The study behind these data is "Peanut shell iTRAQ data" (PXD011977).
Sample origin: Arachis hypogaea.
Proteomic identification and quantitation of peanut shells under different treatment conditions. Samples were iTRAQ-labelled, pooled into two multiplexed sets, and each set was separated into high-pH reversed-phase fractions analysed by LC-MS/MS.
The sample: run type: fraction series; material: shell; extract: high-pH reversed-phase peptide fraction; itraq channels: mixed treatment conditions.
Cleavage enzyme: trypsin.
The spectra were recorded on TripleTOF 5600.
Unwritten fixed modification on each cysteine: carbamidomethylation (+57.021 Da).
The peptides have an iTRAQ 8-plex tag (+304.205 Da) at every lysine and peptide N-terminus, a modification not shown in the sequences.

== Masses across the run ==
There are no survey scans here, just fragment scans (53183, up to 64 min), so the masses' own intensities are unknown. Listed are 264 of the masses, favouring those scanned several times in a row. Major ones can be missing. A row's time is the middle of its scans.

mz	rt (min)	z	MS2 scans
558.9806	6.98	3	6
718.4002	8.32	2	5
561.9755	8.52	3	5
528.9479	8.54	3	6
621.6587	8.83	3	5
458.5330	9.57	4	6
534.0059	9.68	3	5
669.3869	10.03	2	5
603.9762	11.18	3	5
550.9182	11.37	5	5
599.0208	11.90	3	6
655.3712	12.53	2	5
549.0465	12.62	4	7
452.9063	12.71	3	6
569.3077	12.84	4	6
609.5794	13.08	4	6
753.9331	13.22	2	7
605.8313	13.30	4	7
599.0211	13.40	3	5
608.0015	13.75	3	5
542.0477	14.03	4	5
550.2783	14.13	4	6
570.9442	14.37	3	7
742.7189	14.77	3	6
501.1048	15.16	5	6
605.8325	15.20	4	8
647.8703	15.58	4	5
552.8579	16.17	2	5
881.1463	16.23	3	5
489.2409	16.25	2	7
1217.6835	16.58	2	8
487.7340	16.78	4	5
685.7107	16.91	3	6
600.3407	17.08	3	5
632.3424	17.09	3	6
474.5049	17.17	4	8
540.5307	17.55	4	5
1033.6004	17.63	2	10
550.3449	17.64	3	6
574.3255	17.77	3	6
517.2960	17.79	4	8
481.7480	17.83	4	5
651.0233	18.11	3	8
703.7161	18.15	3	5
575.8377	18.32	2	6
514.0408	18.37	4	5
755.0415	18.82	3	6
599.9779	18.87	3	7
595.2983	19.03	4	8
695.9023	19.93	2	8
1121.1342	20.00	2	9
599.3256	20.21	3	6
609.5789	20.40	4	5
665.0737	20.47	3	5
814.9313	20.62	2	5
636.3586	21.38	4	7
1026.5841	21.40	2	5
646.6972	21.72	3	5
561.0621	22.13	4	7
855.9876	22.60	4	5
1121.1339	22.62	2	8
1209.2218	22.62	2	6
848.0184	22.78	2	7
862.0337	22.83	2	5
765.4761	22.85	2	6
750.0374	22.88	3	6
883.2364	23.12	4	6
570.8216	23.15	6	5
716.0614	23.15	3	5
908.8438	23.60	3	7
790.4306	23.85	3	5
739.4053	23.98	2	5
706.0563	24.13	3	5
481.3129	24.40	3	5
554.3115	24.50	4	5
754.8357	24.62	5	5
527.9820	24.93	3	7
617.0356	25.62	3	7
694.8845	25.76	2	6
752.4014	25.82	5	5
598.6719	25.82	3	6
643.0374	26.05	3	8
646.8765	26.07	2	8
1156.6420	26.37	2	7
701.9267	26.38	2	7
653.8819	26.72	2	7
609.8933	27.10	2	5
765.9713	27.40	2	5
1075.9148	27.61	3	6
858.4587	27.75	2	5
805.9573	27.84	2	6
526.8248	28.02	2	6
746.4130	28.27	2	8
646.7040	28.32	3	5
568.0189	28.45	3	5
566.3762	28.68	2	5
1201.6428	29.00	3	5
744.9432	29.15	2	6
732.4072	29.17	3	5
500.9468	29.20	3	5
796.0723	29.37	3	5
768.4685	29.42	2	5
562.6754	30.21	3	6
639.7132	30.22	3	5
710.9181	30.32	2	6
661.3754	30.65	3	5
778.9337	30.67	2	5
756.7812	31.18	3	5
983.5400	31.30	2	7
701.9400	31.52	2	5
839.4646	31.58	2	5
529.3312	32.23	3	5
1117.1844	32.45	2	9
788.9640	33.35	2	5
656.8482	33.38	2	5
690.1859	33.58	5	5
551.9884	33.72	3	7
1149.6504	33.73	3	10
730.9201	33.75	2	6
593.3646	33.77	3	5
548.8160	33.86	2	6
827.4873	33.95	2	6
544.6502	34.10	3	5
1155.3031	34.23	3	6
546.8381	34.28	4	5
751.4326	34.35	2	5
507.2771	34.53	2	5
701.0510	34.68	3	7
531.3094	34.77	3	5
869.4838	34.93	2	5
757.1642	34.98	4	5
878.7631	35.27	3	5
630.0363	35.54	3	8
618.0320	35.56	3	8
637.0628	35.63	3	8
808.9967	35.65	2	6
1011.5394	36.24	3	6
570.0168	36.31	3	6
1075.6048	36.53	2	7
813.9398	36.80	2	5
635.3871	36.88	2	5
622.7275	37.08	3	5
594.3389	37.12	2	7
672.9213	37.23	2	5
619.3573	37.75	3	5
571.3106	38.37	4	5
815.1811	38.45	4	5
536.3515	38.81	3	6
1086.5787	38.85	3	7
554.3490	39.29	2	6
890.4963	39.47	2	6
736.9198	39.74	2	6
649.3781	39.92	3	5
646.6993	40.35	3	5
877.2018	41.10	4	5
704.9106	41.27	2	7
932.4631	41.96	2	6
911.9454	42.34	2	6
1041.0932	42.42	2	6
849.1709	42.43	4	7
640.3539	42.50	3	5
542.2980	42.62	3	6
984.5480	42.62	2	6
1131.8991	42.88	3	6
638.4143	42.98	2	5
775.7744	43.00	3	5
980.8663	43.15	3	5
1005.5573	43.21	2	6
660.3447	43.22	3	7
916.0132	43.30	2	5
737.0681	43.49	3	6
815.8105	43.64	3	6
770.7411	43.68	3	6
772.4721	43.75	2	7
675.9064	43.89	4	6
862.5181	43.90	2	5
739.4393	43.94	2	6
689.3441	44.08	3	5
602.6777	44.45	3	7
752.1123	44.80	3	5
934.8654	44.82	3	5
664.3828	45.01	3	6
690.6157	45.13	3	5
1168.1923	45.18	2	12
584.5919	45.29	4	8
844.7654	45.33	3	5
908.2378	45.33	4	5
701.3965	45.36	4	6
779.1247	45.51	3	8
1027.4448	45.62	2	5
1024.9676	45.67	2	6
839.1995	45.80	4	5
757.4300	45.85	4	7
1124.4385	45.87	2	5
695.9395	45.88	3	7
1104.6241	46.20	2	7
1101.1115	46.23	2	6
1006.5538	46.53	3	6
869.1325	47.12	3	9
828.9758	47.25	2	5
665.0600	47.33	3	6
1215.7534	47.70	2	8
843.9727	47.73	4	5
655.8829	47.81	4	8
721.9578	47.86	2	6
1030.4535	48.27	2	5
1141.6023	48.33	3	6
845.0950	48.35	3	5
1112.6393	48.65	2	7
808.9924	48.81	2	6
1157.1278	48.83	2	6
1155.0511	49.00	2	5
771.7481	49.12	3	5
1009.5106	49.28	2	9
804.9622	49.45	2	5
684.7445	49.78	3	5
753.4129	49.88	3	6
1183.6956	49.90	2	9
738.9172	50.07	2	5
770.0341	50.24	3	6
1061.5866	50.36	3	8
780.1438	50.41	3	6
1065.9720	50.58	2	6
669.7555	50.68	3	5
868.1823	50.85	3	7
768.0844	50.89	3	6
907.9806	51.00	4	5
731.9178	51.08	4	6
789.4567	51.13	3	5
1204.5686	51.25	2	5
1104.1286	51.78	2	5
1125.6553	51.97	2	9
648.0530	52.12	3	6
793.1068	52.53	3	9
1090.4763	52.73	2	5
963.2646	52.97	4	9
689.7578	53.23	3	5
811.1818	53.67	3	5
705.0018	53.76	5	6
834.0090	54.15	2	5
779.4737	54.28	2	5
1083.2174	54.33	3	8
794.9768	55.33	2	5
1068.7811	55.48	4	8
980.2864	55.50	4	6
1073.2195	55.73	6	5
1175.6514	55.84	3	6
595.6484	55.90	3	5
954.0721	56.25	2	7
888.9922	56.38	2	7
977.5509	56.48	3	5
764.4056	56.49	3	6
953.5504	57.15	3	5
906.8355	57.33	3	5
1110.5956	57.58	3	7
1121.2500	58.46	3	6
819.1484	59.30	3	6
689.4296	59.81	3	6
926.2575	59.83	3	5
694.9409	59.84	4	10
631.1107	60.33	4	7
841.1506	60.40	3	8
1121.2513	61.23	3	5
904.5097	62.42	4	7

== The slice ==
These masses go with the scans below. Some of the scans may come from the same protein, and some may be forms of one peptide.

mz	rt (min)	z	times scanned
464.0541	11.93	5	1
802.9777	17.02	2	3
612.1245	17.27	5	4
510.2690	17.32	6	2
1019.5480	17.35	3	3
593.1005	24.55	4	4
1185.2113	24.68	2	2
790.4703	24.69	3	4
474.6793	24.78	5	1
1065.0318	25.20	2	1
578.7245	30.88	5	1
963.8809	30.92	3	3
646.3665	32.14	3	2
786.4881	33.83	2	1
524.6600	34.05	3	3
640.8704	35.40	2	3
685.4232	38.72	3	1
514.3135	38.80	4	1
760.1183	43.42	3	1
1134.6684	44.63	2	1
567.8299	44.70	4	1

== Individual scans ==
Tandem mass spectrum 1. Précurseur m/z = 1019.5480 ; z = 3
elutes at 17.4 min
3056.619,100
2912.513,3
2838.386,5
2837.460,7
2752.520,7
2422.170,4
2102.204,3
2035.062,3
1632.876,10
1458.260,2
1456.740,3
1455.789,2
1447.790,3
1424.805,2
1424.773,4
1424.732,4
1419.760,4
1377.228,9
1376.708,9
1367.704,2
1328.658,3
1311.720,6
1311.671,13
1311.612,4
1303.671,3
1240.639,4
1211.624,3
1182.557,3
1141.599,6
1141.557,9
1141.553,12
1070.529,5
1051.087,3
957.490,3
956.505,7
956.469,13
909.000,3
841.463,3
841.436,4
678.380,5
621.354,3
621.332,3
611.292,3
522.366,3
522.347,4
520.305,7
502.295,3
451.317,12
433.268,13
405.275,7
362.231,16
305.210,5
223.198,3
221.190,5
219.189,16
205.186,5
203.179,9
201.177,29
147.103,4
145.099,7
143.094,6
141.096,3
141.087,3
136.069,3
Interpreted peaks: y(1) = 451.317, y(2) = 522.347, y(13) = 1632.876, y(15)++ = 909.000, b(1) = 362.231, b(2) = 433.268, b(3) = 520.305, b(4) = 621.354, b(5) = 678.380, b(6) = 841.436, b(7) = 956.469, b(9) = 1141.553, b(11) = 1311.671, b(12) = 1424.732, b(22) = 2422.170, y(23)-H2O++ = 1303.671, b(3)-H2O = 502.295, a(2) = 405.275
Ranking:
- GASTGYDNAVALPAGGRGDEEELAK - 99%

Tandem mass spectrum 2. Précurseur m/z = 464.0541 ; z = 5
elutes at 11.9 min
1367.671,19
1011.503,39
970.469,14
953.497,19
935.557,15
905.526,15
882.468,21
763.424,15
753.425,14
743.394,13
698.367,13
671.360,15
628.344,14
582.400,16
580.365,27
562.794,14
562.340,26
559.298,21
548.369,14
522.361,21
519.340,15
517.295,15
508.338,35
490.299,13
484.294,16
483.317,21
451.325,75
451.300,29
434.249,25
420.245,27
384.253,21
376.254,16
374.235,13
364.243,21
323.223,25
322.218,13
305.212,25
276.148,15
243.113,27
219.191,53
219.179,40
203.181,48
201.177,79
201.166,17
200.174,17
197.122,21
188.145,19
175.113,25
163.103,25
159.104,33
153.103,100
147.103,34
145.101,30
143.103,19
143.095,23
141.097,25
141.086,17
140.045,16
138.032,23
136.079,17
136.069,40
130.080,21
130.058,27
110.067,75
Interpreted peaks: y(1) = 451.325, y(2) = 508.338, b(3) = 753.425, b(4) = 882.468, b(5) = 1011.503, b(6)++ = 562.794, b(8) = 1367.671, tag ion = 305.212
Ranking:
- YREEELENLRGDGK - 90%

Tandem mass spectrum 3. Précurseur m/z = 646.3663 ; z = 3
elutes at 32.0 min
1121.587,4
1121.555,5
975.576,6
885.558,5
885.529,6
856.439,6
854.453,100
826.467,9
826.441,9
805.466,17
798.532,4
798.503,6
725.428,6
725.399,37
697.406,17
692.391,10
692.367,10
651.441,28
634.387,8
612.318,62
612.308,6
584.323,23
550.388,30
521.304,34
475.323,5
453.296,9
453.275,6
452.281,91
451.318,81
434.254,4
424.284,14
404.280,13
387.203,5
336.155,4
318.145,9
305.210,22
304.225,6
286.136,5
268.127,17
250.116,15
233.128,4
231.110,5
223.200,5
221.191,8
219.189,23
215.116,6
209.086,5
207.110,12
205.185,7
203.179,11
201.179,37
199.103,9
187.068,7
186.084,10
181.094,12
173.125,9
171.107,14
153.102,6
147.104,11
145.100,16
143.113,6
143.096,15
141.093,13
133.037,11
Interpreted peaks: y(1) = 451.318, y(2) = 550.388, y(3) = 651.441, y(4) = 798.503, y(5) = 885.529, b(1) = 452.281, b(2) = 612.308, b(3) = 725.399, b(4) = 854.453, b(7)-H2O = 1121.555, a(1) = 424.284, a(2) = 584.323, a(3) = 697.406, a(4) = 826.441, internal TSF-H2O = 318.145, internal TSF = 336.155, tag ion = 305.210
Ranking:
- FCLEPTSFTVK - 99%

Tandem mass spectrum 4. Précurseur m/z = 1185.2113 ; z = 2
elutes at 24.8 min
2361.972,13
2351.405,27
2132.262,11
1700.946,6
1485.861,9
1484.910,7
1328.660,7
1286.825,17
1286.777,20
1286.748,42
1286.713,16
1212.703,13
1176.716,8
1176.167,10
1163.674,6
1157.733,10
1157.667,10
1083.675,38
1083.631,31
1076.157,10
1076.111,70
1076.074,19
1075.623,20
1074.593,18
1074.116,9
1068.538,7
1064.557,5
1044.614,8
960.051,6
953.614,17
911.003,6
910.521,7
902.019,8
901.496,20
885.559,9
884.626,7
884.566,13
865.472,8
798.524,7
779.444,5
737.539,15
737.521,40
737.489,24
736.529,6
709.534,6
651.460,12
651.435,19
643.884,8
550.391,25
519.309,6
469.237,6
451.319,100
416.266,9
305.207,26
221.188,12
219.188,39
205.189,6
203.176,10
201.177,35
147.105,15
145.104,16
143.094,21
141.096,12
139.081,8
Against scan 3, this peptide measures about 432.33 Da heavier. Shared peaks include that scan's y(1), y(2) and y(3).
Interpreted peaks: y(1) = 451.319, y(2) = 550.391, y(3) = 651.435, y(7) = 1083.631, b(1) = 737.521, b(2) = 884.566, b(3) = 1044.614, b(5) = 1286.748, b(9)-H2O = 1700.946, b(10)-H2O++ = 901.496, precursor-H2O++ = 1176.167
Ranking:
- KFCLEPTSFTVK - 99%

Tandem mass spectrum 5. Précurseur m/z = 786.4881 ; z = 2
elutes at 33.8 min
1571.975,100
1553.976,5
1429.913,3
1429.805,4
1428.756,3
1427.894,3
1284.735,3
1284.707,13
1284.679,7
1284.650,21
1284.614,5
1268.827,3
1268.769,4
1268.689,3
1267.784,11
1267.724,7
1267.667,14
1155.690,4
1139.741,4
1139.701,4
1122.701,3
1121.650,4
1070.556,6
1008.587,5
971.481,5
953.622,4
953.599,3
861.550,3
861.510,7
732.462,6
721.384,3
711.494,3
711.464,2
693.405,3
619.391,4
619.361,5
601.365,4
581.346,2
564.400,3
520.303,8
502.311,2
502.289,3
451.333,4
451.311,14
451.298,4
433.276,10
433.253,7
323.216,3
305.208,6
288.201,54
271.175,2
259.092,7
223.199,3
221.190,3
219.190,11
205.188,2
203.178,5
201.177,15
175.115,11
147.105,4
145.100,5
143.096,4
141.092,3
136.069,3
Interpreted peaks: y(1) = 451.311, y(2) = 564.400, y(3) = 711.464, y(5) = 953.599, y(7) = 1139.701, b(1) = 433.276, b(2) = 520.303, b(3) = 619.361, b(4) = 732.462, b(5) = 861.510, b(7) = 1121.650, b(2)-H2O = 502.289, b(3)-H2O = 601.365
Ranking:
- QSVLEFLK - 90%

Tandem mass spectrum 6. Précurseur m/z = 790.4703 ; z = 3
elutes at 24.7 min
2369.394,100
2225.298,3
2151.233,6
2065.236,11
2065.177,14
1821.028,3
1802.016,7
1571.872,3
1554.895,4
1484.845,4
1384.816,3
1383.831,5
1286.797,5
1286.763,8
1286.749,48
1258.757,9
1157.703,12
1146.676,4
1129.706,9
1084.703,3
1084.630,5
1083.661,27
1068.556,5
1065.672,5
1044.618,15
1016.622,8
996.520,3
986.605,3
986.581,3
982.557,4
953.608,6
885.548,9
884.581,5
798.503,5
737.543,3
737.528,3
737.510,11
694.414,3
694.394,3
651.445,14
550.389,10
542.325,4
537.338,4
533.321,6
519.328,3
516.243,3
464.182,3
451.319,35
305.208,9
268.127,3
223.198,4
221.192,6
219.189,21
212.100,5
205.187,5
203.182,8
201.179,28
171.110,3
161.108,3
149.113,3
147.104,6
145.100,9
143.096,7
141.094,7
Same neutral mass as scan 4, in a different charge state and at about the same time. Shared peaks include that scan's b(1), b(2), b(3), b(5), y(1), y(2) and y(3).
Interpreted peaks: y(1) = 451.319, y(2) = 550.389, y(3) = 651.445, y(4) = 798.503, y(5) = 885.548, y(6) = 986.581, y(7)++ = 542.325, b(1) = 737.510, b(2) = 884.581, b(3) = 1044.618, b(4) = 1157.703, b(5) = 1286.749, b(7) = 1484.845, b(8) = 1571.872, y(7)-H2O++ = 533.321, a(3) = 1016.622, a(4) = 1129.706, a(5) = 1258.757
Ranking:
- KFCLEPTSFTVK - 99%

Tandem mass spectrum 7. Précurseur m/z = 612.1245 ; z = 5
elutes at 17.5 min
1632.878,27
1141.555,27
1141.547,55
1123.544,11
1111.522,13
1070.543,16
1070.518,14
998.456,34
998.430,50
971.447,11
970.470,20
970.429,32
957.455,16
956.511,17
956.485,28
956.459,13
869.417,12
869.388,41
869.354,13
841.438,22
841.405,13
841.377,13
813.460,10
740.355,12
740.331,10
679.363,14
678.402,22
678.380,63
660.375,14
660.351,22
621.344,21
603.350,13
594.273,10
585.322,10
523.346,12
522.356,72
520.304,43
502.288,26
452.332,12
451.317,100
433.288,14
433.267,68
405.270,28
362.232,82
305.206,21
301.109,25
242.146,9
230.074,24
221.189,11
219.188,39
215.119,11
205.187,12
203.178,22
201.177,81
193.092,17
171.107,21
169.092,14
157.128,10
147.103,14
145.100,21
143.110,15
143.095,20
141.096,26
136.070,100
Same neutral mass as scan 1, in a different charge state and at about the same time. The peaks in common include that scan's b(4), b(5), b(6), b(7), b(9), y(1), y(2) and y(13).
Interpreted peaks: y(1) = 451.317, y(2) = 522.356, y(13) = 1632.878, b(1) = 362.232, b(2) = 433.267, b(3) = 520.304, b(4) = 621.344, b(5) = 678.380, b(6) = 841.438, b(7) = 956.459, b(8) = 1070.518, b(9) = 1141.547, b(3)-H2O = 502.288, b(4)-H2O = 603.350, b(5)-H2O = 660.351, b(9)-H2O = 1123.544, a(2) = 405.270
Ranking:
- GASTGYDNAVALPAGGRGDEEELAK - 99%

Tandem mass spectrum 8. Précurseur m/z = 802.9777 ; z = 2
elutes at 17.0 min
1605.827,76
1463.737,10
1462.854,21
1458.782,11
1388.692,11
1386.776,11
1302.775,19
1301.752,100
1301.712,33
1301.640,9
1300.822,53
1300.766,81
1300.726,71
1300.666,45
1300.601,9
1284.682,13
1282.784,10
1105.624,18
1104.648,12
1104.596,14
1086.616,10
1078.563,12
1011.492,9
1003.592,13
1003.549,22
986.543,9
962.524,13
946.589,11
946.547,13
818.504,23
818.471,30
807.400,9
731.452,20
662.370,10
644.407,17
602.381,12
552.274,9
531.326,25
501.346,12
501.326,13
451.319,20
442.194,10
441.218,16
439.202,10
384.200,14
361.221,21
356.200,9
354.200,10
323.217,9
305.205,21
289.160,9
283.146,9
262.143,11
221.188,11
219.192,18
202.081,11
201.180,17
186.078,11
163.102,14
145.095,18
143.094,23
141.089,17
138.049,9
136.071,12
Interpreted peaks: nothing assigned
Ranking: no reliable match

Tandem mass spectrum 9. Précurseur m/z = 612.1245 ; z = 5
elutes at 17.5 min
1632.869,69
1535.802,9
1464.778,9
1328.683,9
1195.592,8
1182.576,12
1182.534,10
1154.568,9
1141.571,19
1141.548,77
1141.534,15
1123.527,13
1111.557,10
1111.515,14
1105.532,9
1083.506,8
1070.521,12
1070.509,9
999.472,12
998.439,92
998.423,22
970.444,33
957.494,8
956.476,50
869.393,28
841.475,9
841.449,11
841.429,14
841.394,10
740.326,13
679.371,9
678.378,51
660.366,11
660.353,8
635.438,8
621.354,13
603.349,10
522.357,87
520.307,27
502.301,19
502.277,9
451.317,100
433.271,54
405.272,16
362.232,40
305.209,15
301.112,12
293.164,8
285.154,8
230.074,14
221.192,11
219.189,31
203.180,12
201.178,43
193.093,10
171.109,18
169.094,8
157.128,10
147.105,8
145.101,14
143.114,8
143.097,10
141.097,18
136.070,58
The same precursor as scan 7 and at about the same time. Shared peaks include that scan's b(5), b(6), b(7), b(8), b(9), y(1), y(2) and y(13).
Interpreted peaks: y(1) = 451.317, y(2) = 522.357, y(3) = 635.438, y(11) = 1464.778, y(12) = 1535.802, y(13) = 1632.869, b(1) = 362.232, b(2) = 433.271, b(3) = 520.307, b(4) = 621.354, b(5) = 678.378, b(6) = 841.429, b(7) = 956.476, b(8) = 1070.509, b(9) = 1141.548, b(3)-H2O = 502.301, b(4)-H2O = 603.349, b(5)-H2O = 660.366, b(9)-H2O = 1123.527, a(2) = 405.272
Ranking:
- GASTGYDNAVALPAGGRGDEEELAK - 99%

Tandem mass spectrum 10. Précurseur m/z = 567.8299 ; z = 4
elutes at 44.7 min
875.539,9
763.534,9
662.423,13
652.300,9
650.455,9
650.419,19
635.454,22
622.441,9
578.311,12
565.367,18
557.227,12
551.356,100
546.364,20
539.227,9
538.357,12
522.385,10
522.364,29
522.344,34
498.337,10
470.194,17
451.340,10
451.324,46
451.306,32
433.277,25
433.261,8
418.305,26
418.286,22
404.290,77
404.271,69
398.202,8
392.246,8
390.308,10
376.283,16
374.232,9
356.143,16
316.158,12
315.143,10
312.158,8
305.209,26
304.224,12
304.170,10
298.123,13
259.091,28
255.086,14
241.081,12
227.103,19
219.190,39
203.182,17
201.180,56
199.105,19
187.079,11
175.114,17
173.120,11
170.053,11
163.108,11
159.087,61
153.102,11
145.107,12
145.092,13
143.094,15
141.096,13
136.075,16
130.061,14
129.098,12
Interpreted peaks: y(1) = 451.324, y(2) = 522.364, b(2) = 551.356, b(3) = 650.419, a(1) = 376.283
Ranking:
- VFVPEENSLWQLAK - 90%

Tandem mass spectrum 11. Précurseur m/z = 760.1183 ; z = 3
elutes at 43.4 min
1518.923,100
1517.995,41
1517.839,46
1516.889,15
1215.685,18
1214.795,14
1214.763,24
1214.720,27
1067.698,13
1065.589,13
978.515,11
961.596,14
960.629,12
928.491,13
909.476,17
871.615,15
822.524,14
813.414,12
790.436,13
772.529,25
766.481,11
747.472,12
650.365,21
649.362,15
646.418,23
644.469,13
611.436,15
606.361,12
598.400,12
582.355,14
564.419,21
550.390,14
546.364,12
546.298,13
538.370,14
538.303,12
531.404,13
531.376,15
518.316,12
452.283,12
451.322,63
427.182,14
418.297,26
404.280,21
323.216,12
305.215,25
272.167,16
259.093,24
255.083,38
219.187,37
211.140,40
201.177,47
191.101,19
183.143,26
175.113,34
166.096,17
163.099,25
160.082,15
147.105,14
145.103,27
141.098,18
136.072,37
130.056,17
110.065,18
Interpreted peaks: y(1) = 451.322, y(2) = 550.390, b(1) = 418.297, b(2) = 531.376, b(3) = 644.469, b(4) = 772.529, y(5)-H2O = 747.472, tag ion = 305.215
Ranking:
- LILQVIENNDGGASVK - 90%

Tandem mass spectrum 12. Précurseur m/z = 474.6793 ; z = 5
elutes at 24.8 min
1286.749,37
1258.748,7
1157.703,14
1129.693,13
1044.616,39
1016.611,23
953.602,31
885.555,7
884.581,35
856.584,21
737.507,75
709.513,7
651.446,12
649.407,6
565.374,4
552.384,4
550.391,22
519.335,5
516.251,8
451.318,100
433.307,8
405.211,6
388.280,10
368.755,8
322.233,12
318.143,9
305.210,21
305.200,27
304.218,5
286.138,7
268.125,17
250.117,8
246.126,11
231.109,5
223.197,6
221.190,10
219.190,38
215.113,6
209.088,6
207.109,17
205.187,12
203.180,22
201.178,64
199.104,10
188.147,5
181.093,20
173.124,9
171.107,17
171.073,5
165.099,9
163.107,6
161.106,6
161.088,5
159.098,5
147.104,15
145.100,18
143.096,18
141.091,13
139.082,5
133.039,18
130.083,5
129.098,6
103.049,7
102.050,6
The same neutral mass as scan 6, at another charge and at about the same time. The peaks in common include that scan's b(1), b(2), b(3), b(4), b(5), y(1), y(2) and y(3).
Interpreted peaks: y(1) = 451.318, y(2) = 550.391, y(3) = 651.446, b(1) = 737.507, b(2) = 884.581, b(3) = 1044.616, b(4) = 1157.703, b(5) = 1286.749, y(1)-H2O = 433.307, a(1) = 709.513, a(2) = 856.584, a(3) = 1016.611, a(5) = 1258.748
Ranking:
- KFCLEPTSFTVK - 99%

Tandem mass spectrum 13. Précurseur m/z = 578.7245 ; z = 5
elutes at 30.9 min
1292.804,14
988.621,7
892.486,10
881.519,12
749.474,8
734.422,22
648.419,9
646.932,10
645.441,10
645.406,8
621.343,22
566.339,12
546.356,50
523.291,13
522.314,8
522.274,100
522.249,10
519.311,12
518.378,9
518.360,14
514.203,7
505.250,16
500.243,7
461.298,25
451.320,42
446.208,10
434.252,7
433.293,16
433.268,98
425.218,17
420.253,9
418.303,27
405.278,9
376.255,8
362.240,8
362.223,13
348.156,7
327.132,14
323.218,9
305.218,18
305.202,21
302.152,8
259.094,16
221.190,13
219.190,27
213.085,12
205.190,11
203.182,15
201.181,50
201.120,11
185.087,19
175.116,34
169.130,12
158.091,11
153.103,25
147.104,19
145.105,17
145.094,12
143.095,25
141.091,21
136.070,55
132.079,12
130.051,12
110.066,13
Interpreted peaks: y(1) = 175.116, y(3) = 425.218, y(4) = 522.274, y(5) = 621.343, y(6) = 734.422, b(1) = 433.268, b(2) = 546.356, b(7) = 1292.804, y(1)-NH3 = 158.091, y(4)-NH3 = 505.250, a(1) = 405.278, a(2) = 518.360, internal PDN = 327.132, internal PSY = 348.156
Ranking:
- QLVASGKPDNFGGEFLVPSYR - 90%

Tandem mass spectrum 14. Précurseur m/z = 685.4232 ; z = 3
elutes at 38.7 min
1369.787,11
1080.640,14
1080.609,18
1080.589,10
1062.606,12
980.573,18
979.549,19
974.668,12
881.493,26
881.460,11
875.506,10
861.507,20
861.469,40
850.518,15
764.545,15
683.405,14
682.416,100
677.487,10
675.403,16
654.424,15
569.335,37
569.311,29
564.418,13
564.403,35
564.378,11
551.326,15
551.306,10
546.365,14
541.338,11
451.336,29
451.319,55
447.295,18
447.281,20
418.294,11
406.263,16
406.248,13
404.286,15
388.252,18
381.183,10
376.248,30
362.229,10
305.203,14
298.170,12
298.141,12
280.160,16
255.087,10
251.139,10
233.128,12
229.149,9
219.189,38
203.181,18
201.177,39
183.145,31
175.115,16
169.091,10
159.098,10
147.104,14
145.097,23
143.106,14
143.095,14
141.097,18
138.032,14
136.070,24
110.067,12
Interpreted peaks: y(1) = 451.319, y(2) = 564.403, y(3) = 677.487, y(6) = 974.668, b(1) = 406.263, b(2) = 569.335, b(3) = 682.416, b(5) = 850.518, b(6) = 979.549, b(7) = 1080.589, b(2)-H2O = 551.306, a(2) = 541.338, a(3) = 654.424, internal PAE = 298.141
Ranking:
- TYLPAETPISLLK - 99%

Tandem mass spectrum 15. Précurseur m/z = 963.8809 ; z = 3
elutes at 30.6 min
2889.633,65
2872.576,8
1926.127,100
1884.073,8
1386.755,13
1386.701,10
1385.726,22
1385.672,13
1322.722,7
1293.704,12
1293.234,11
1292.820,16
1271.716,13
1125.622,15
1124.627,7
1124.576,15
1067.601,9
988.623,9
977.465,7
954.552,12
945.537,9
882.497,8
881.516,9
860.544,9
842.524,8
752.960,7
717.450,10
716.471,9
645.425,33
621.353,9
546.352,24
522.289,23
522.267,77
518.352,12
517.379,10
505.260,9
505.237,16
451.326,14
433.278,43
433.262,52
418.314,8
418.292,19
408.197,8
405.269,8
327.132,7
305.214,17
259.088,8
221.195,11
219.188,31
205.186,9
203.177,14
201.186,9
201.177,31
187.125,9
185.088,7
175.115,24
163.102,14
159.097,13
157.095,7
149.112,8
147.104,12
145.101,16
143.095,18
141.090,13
Same neutral mass as scan 13, at another charge and at about the same time. The peaks in common include scan 13's b(1), b(2), b(7) and y(4).
Interpreted peaks: y(4) = 522.267, y(10) = 1124.576, y(12) = 1385.672, b(1) = 433.278, b(2) = 546.352, b(3) = 645.425, b(4) = 716.471, b(7) = 1292.820, b(9)++ = 752.960, y(4)-NH3 = 505.237, a(1) = 405.269, a(2) = 518.352, internal PDN = 327.132, tag ion = 305.214
Ranking:
- QLVASGKPDNFGGEFLVPSYR - 90%

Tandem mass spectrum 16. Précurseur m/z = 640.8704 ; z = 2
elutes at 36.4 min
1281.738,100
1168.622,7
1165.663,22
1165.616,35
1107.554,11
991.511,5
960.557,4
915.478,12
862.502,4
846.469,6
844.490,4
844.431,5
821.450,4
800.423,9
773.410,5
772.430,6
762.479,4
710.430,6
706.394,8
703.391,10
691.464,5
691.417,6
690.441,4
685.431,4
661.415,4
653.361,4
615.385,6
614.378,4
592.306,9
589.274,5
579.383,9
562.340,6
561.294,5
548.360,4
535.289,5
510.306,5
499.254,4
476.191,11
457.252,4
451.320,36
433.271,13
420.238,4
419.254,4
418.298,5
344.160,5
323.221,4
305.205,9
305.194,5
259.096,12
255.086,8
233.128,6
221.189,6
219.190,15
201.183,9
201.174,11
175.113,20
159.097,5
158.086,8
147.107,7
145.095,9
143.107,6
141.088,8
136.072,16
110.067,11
Interpreted peaks: nothing assigned
Ranking: unidentified

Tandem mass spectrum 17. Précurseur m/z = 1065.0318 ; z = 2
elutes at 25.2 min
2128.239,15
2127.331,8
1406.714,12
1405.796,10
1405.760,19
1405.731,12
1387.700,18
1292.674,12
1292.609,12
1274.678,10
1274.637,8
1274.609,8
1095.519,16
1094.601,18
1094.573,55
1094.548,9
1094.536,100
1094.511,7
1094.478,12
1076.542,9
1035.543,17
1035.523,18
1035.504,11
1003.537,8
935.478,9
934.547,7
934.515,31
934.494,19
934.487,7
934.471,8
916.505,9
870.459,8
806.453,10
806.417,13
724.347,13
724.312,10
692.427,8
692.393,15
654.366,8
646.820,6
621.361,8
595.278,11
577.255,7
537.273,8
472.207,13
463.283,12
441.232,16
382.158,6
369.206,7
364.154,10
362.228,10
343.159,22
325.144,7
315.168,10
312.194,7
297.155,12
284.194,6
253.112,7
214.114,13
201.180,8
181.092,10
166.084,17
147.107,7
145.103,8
Interpreted peaks: y(1) = 166.084, y(3) = 382.158, y(6) = 595.278, y(7) = 724.312, y(10) = 1035.504, b(1) = 362.228, b(2) = 463.283, b(4) = 621.361, b(5) = 692.393, b(6) = 806.417, b(7) = 934.487, b(8) = 1094.511, b(10) = 1292.609, b(11) = 1405.731, y(3)-H2O = 364.154, y(6)-H2O = 577.255, b(10)-H2O = 1274.609, b(11)-H2O = 1387.700, internal EGGV = 343.159, internal PTIE = 441.232
Ranking:
- GTGTANQCPTIEGGVESF - 99%

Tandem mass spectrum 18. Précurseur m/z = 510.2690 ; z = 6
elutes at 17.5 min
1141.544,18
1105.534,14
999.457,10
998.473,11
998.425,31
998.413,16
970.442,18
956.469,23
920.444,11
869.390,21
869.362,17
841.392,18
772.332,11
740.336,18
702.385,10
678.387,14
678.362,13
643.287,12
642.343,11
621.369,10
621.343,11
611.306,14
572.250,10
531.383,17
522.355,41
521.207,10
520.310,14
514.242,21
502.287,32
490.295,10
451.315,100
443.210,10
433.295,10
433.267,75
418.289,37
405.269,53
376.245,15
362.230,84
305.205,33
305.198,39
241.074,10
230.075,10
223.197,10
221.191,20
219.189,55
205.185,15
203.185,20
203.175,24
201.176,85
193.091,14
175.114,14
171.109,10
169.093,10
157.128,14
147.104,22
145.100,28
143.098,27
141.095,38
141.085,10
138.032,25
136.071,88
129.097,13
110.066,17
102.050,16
The same neutral mass as scan 7, at another charge and at about the same time. Shared peaks include that scan's b(1), b(2), b(3), b(4), b(7), b(9), y(1) and y(2).
Interpreted peaks: y(1) = 451.315, y(2) = 522.355, b(1) = 362.230, b(2) = 433.267, b(3) = 520.310, b(4) = 621.343, b(5) = 678.362, b(7) = 956.469, b(9) = 1141.544, b(3)-H2O = 502.287, a(2) = 405.269, internal EELA = 443.210
Ranking:
- GASTGYDNAVALPAGGRGDEEELAK - 90%

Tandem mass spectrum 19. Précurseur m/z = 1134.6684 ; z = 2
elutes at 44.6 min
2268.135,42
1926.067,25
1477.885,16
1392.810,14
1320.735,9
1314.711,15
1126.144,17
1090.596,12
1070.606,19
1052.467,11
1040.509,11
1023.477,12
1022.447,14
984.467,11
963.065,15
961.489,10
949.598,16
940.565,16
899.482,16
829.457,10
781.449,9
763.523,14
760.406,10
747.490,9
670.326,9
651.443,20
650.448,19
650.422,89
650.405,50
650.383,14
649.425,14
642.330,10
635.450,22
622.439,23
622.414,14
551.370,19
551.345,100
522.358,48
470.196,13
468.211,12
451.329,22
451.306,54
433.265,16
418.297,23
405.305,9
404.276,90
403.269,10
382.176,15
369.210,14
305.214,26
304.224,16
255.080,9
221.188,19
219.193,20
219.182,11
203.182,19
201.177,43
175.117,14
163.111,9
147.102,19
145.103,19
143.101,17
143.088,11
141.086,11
The same neutral mass as scan 10, in a different charge state and at about the same time. Recurring here: scan 10's b(2), b(3) and y(2).
Interpreted peaks: y(2) = 522.358, y(3) = 635.450, b(1) = 404.276, b(2) = 551.345, b(3) = 650.422, a(3) = 622.414, precursor-NH3++ = 1126.144, tag ion = 305.214
Ranking:
- VFVPEENSLWQLAK - 90%

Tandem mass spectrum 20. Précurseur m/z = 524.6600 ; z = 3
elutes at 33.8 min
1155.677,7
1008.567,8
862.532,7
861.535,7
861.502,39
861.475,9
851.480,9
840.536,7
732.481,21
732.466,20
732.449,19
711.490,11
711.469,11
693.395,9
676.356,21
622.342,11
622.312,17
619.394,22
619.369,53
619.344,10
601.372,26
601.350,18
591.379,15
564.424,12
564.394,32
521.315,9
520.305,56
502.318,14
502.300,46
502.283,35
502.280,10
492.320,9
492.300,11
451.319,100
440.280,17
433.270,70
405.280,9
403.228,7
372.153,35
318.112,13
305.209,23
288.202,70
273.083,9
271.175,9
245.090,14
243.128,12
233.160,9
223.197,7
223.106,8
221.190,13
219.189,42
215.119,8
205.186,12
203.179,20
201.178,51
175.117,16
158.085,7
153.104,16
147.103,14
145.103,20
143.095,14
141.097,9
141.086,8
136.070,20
Same neutral mass as scan 5, at another charge and at about the same time. Shared peaks include scan 5's b(1), b(2), b(3), b(4), b(5), y(1), y(2) and y(3).
Interpreted peaks: y(1) = 451.319, y(2) = 564.394, y(3) = 711.469, b(1) = 433.270, b(2) = 520.305, b(3) = 619.369, b(4) = 732.449, b(5) = 861.502, b(6) = 1008.567, b(2)-H2O = 502.300, b(3)-H2O = 601.350, a(1) = 405.280, a(2) = 492.300, a(3) = 591.379
Ranking:
- QSVLEFLK - 95%

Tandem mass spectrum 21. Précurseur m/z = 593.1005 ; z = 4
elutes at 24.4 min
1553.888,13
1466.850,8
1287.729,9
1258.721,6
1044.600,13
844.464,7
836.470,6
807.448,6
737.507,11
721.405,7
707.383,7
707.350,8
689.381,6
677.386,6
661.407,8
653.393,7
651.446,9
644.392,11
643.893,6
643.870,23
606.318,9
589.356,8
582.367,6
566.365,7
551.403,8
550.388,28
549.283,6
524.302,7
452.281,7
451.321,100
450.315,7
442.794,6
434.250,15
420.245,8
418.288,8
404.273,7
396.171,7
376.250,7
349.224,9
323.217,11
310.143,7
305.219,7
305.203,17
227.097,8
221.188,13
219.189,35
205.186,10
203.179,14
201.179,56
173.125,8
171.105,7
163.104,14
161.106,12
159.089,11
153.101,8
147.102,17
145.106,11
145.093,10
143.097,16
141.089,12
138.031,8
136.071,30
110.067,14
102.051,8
The same neutral mass as scan 12, in a different charge state and at about the same time. Recurring here: scan 12's b(1), b(3), y(1), y(2) and y(3).
Interpreted peaks: y(1) = 451.321, y(2) = 550.388, y(3) = 651.446, b(1) = 737.507, b(2)++ = 442.794, b(3) = 1044.600, b(5)++ = 643.870, b(7)-H2O = 1466.850, b(8)-H2O = 1553.888
Ranking:
- KFCLEPTSFTVK - 99%

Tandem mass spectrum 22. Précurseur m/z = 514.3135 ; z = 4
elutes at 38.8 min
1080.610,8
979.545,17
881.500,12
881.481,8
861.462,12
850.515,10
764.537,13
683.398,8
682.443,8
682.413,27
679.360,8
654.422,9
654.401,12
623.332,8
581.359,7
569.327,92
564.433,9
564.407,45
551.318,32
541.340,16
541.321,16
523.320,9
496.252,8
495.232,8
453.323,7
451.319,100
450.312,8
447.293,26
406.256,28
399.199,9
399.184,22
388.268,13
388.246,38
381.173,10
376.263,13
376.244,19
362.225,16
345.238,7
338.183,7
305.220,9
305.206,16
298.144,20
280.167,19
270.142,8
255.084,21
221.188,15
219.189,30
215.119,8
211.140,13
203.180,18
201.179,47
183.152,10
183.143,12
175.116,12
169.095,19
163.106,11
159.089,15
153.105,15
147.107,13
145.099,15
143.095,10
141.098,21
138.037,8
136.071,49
Same neutral mass as scan 14, in a different charge state and at about the same time. The peaks in common include that scan's b(1), b(2), b(3), b(5), b(6), b(7), y(1) and y(2).
Interpreted peaks: y(1) = 451.319, y(2) = 564.407, b(1) = 406.256, b(2) = 569.327, b(3) = 682.413, b(5) = 850.515, b(6) = 979.545, b(7) = 1080.610, b(2)-H2O = 551.318, a(2) = 541.340, a(3) = 654.422
Ranking:
- TYLPAETPISLLK - 99%

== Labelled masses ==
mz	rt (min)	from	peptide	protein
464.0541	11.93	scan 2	YREEELENLRGDGK	Lipoxygenase (A0A0D4CI32)
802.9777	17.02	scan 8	unknown	-
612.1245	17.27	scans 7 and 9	GASTGYDNAVALPAGGRGDEEELAK	33 kDa subunit of oxygen evolving system of photosystem II (A0A445EWR5)
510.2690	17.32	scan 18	GASTGYDNAVALPAGGRGDEEELAK	33 kDa subunit of oxygen evolving system of photosystem II (A0A445EWR5)
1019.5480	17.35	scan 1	GASTGYDNAVALPAGGRGDEEELAK	33 kDa subunit of oxygen evolving system of photosystem II (A0A445EWR5)
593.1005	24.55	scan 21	KFCLEPTSFTVK	33 kDa subunit of oxygen evolving system of photosystem II (A0A445EWR5)
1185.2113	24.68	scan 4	KFCLEPTSFTVK	33 kDa subunit of oxygen evolving system of photosystem II (A0A445EWR5)
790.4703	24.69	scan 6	KFCLEPTSFTVK	33 kDa subunit of oxygen evolving system of photosystem II (A0A445EWR5)
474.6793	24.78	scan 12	KFCLEPTSFTVK	33 kDa subunit of oxygen evolving system of photosystem II (A0A445EWR5)
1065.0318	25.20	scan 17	GTGTANQCPTIEGGVESF	33 kDa subunit of oxygen evolving system of photosystem II (A0A445EWR5)
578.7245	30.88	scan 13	QLVASGKPDNFGGEFLVPSYR	33 kDa subunit of oxygen evolving system of photosystem II (A0A445EWR5)
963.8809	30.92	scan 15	QLVASGKPDNFGGEFLVPSYR	33 kDa subunit of oxygen evolving system of photosystem II (A0A445EWR5)
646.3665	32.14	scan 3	FCLEPTSFTVK	33 kDa subunit of oxygen evolving system of photosystem II (A0A445EWR5)
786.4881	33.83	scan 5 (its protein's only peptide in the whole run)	QSVLEFLK	RING-type domain-containing protein (A0A444XA30) (rests on one peptide)
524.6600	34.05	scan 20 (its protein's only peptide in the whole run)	QSVLEFLK	RING-type domain-containing protein (A0A444XA30) (rests on one peptide)
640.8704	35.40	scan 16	unknown	-
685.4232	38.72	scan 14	TYLPAETPISLLK	Lipoxygenase (A0A0D4CI32)
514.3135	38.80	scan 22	TYLPAETPISLLK	Lipoxygenase (A0A0D4CI32)
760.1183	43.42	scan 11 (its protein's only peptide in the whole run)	LILQVIENNDGGASVK	Bet v I/Major latex protein domain-containing protein (A0A445BZB2) (rests on one peptide)
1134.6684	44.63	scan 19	VFVPEENSLWQLAK	Lipoxygenase (A0A0D4CI32)
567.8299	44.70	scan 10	VFVPEENSLWQLAK	Lipoxygenase (A0A0D4CI32)

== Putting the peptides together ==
- Scans 1, 3, 4, 6, 7, 9, 12, 13, 15, 17, 18 and 21: 5 peptides of 33 kDa subunit of oxygen evolving system of photosystem II (Ahy_A01g004653, A0A445EWR5). These scans cover residues 107-124, 135-146, 217-237 and 248-272 of its 333 residues.
- Scans 2, 10, 14, 19 and 22: 3 peptides of Lipoxygenase (LOX7_G2, A0A0D4CI32). These scans cover residues 167-193 and 492-505 of its 860 residues.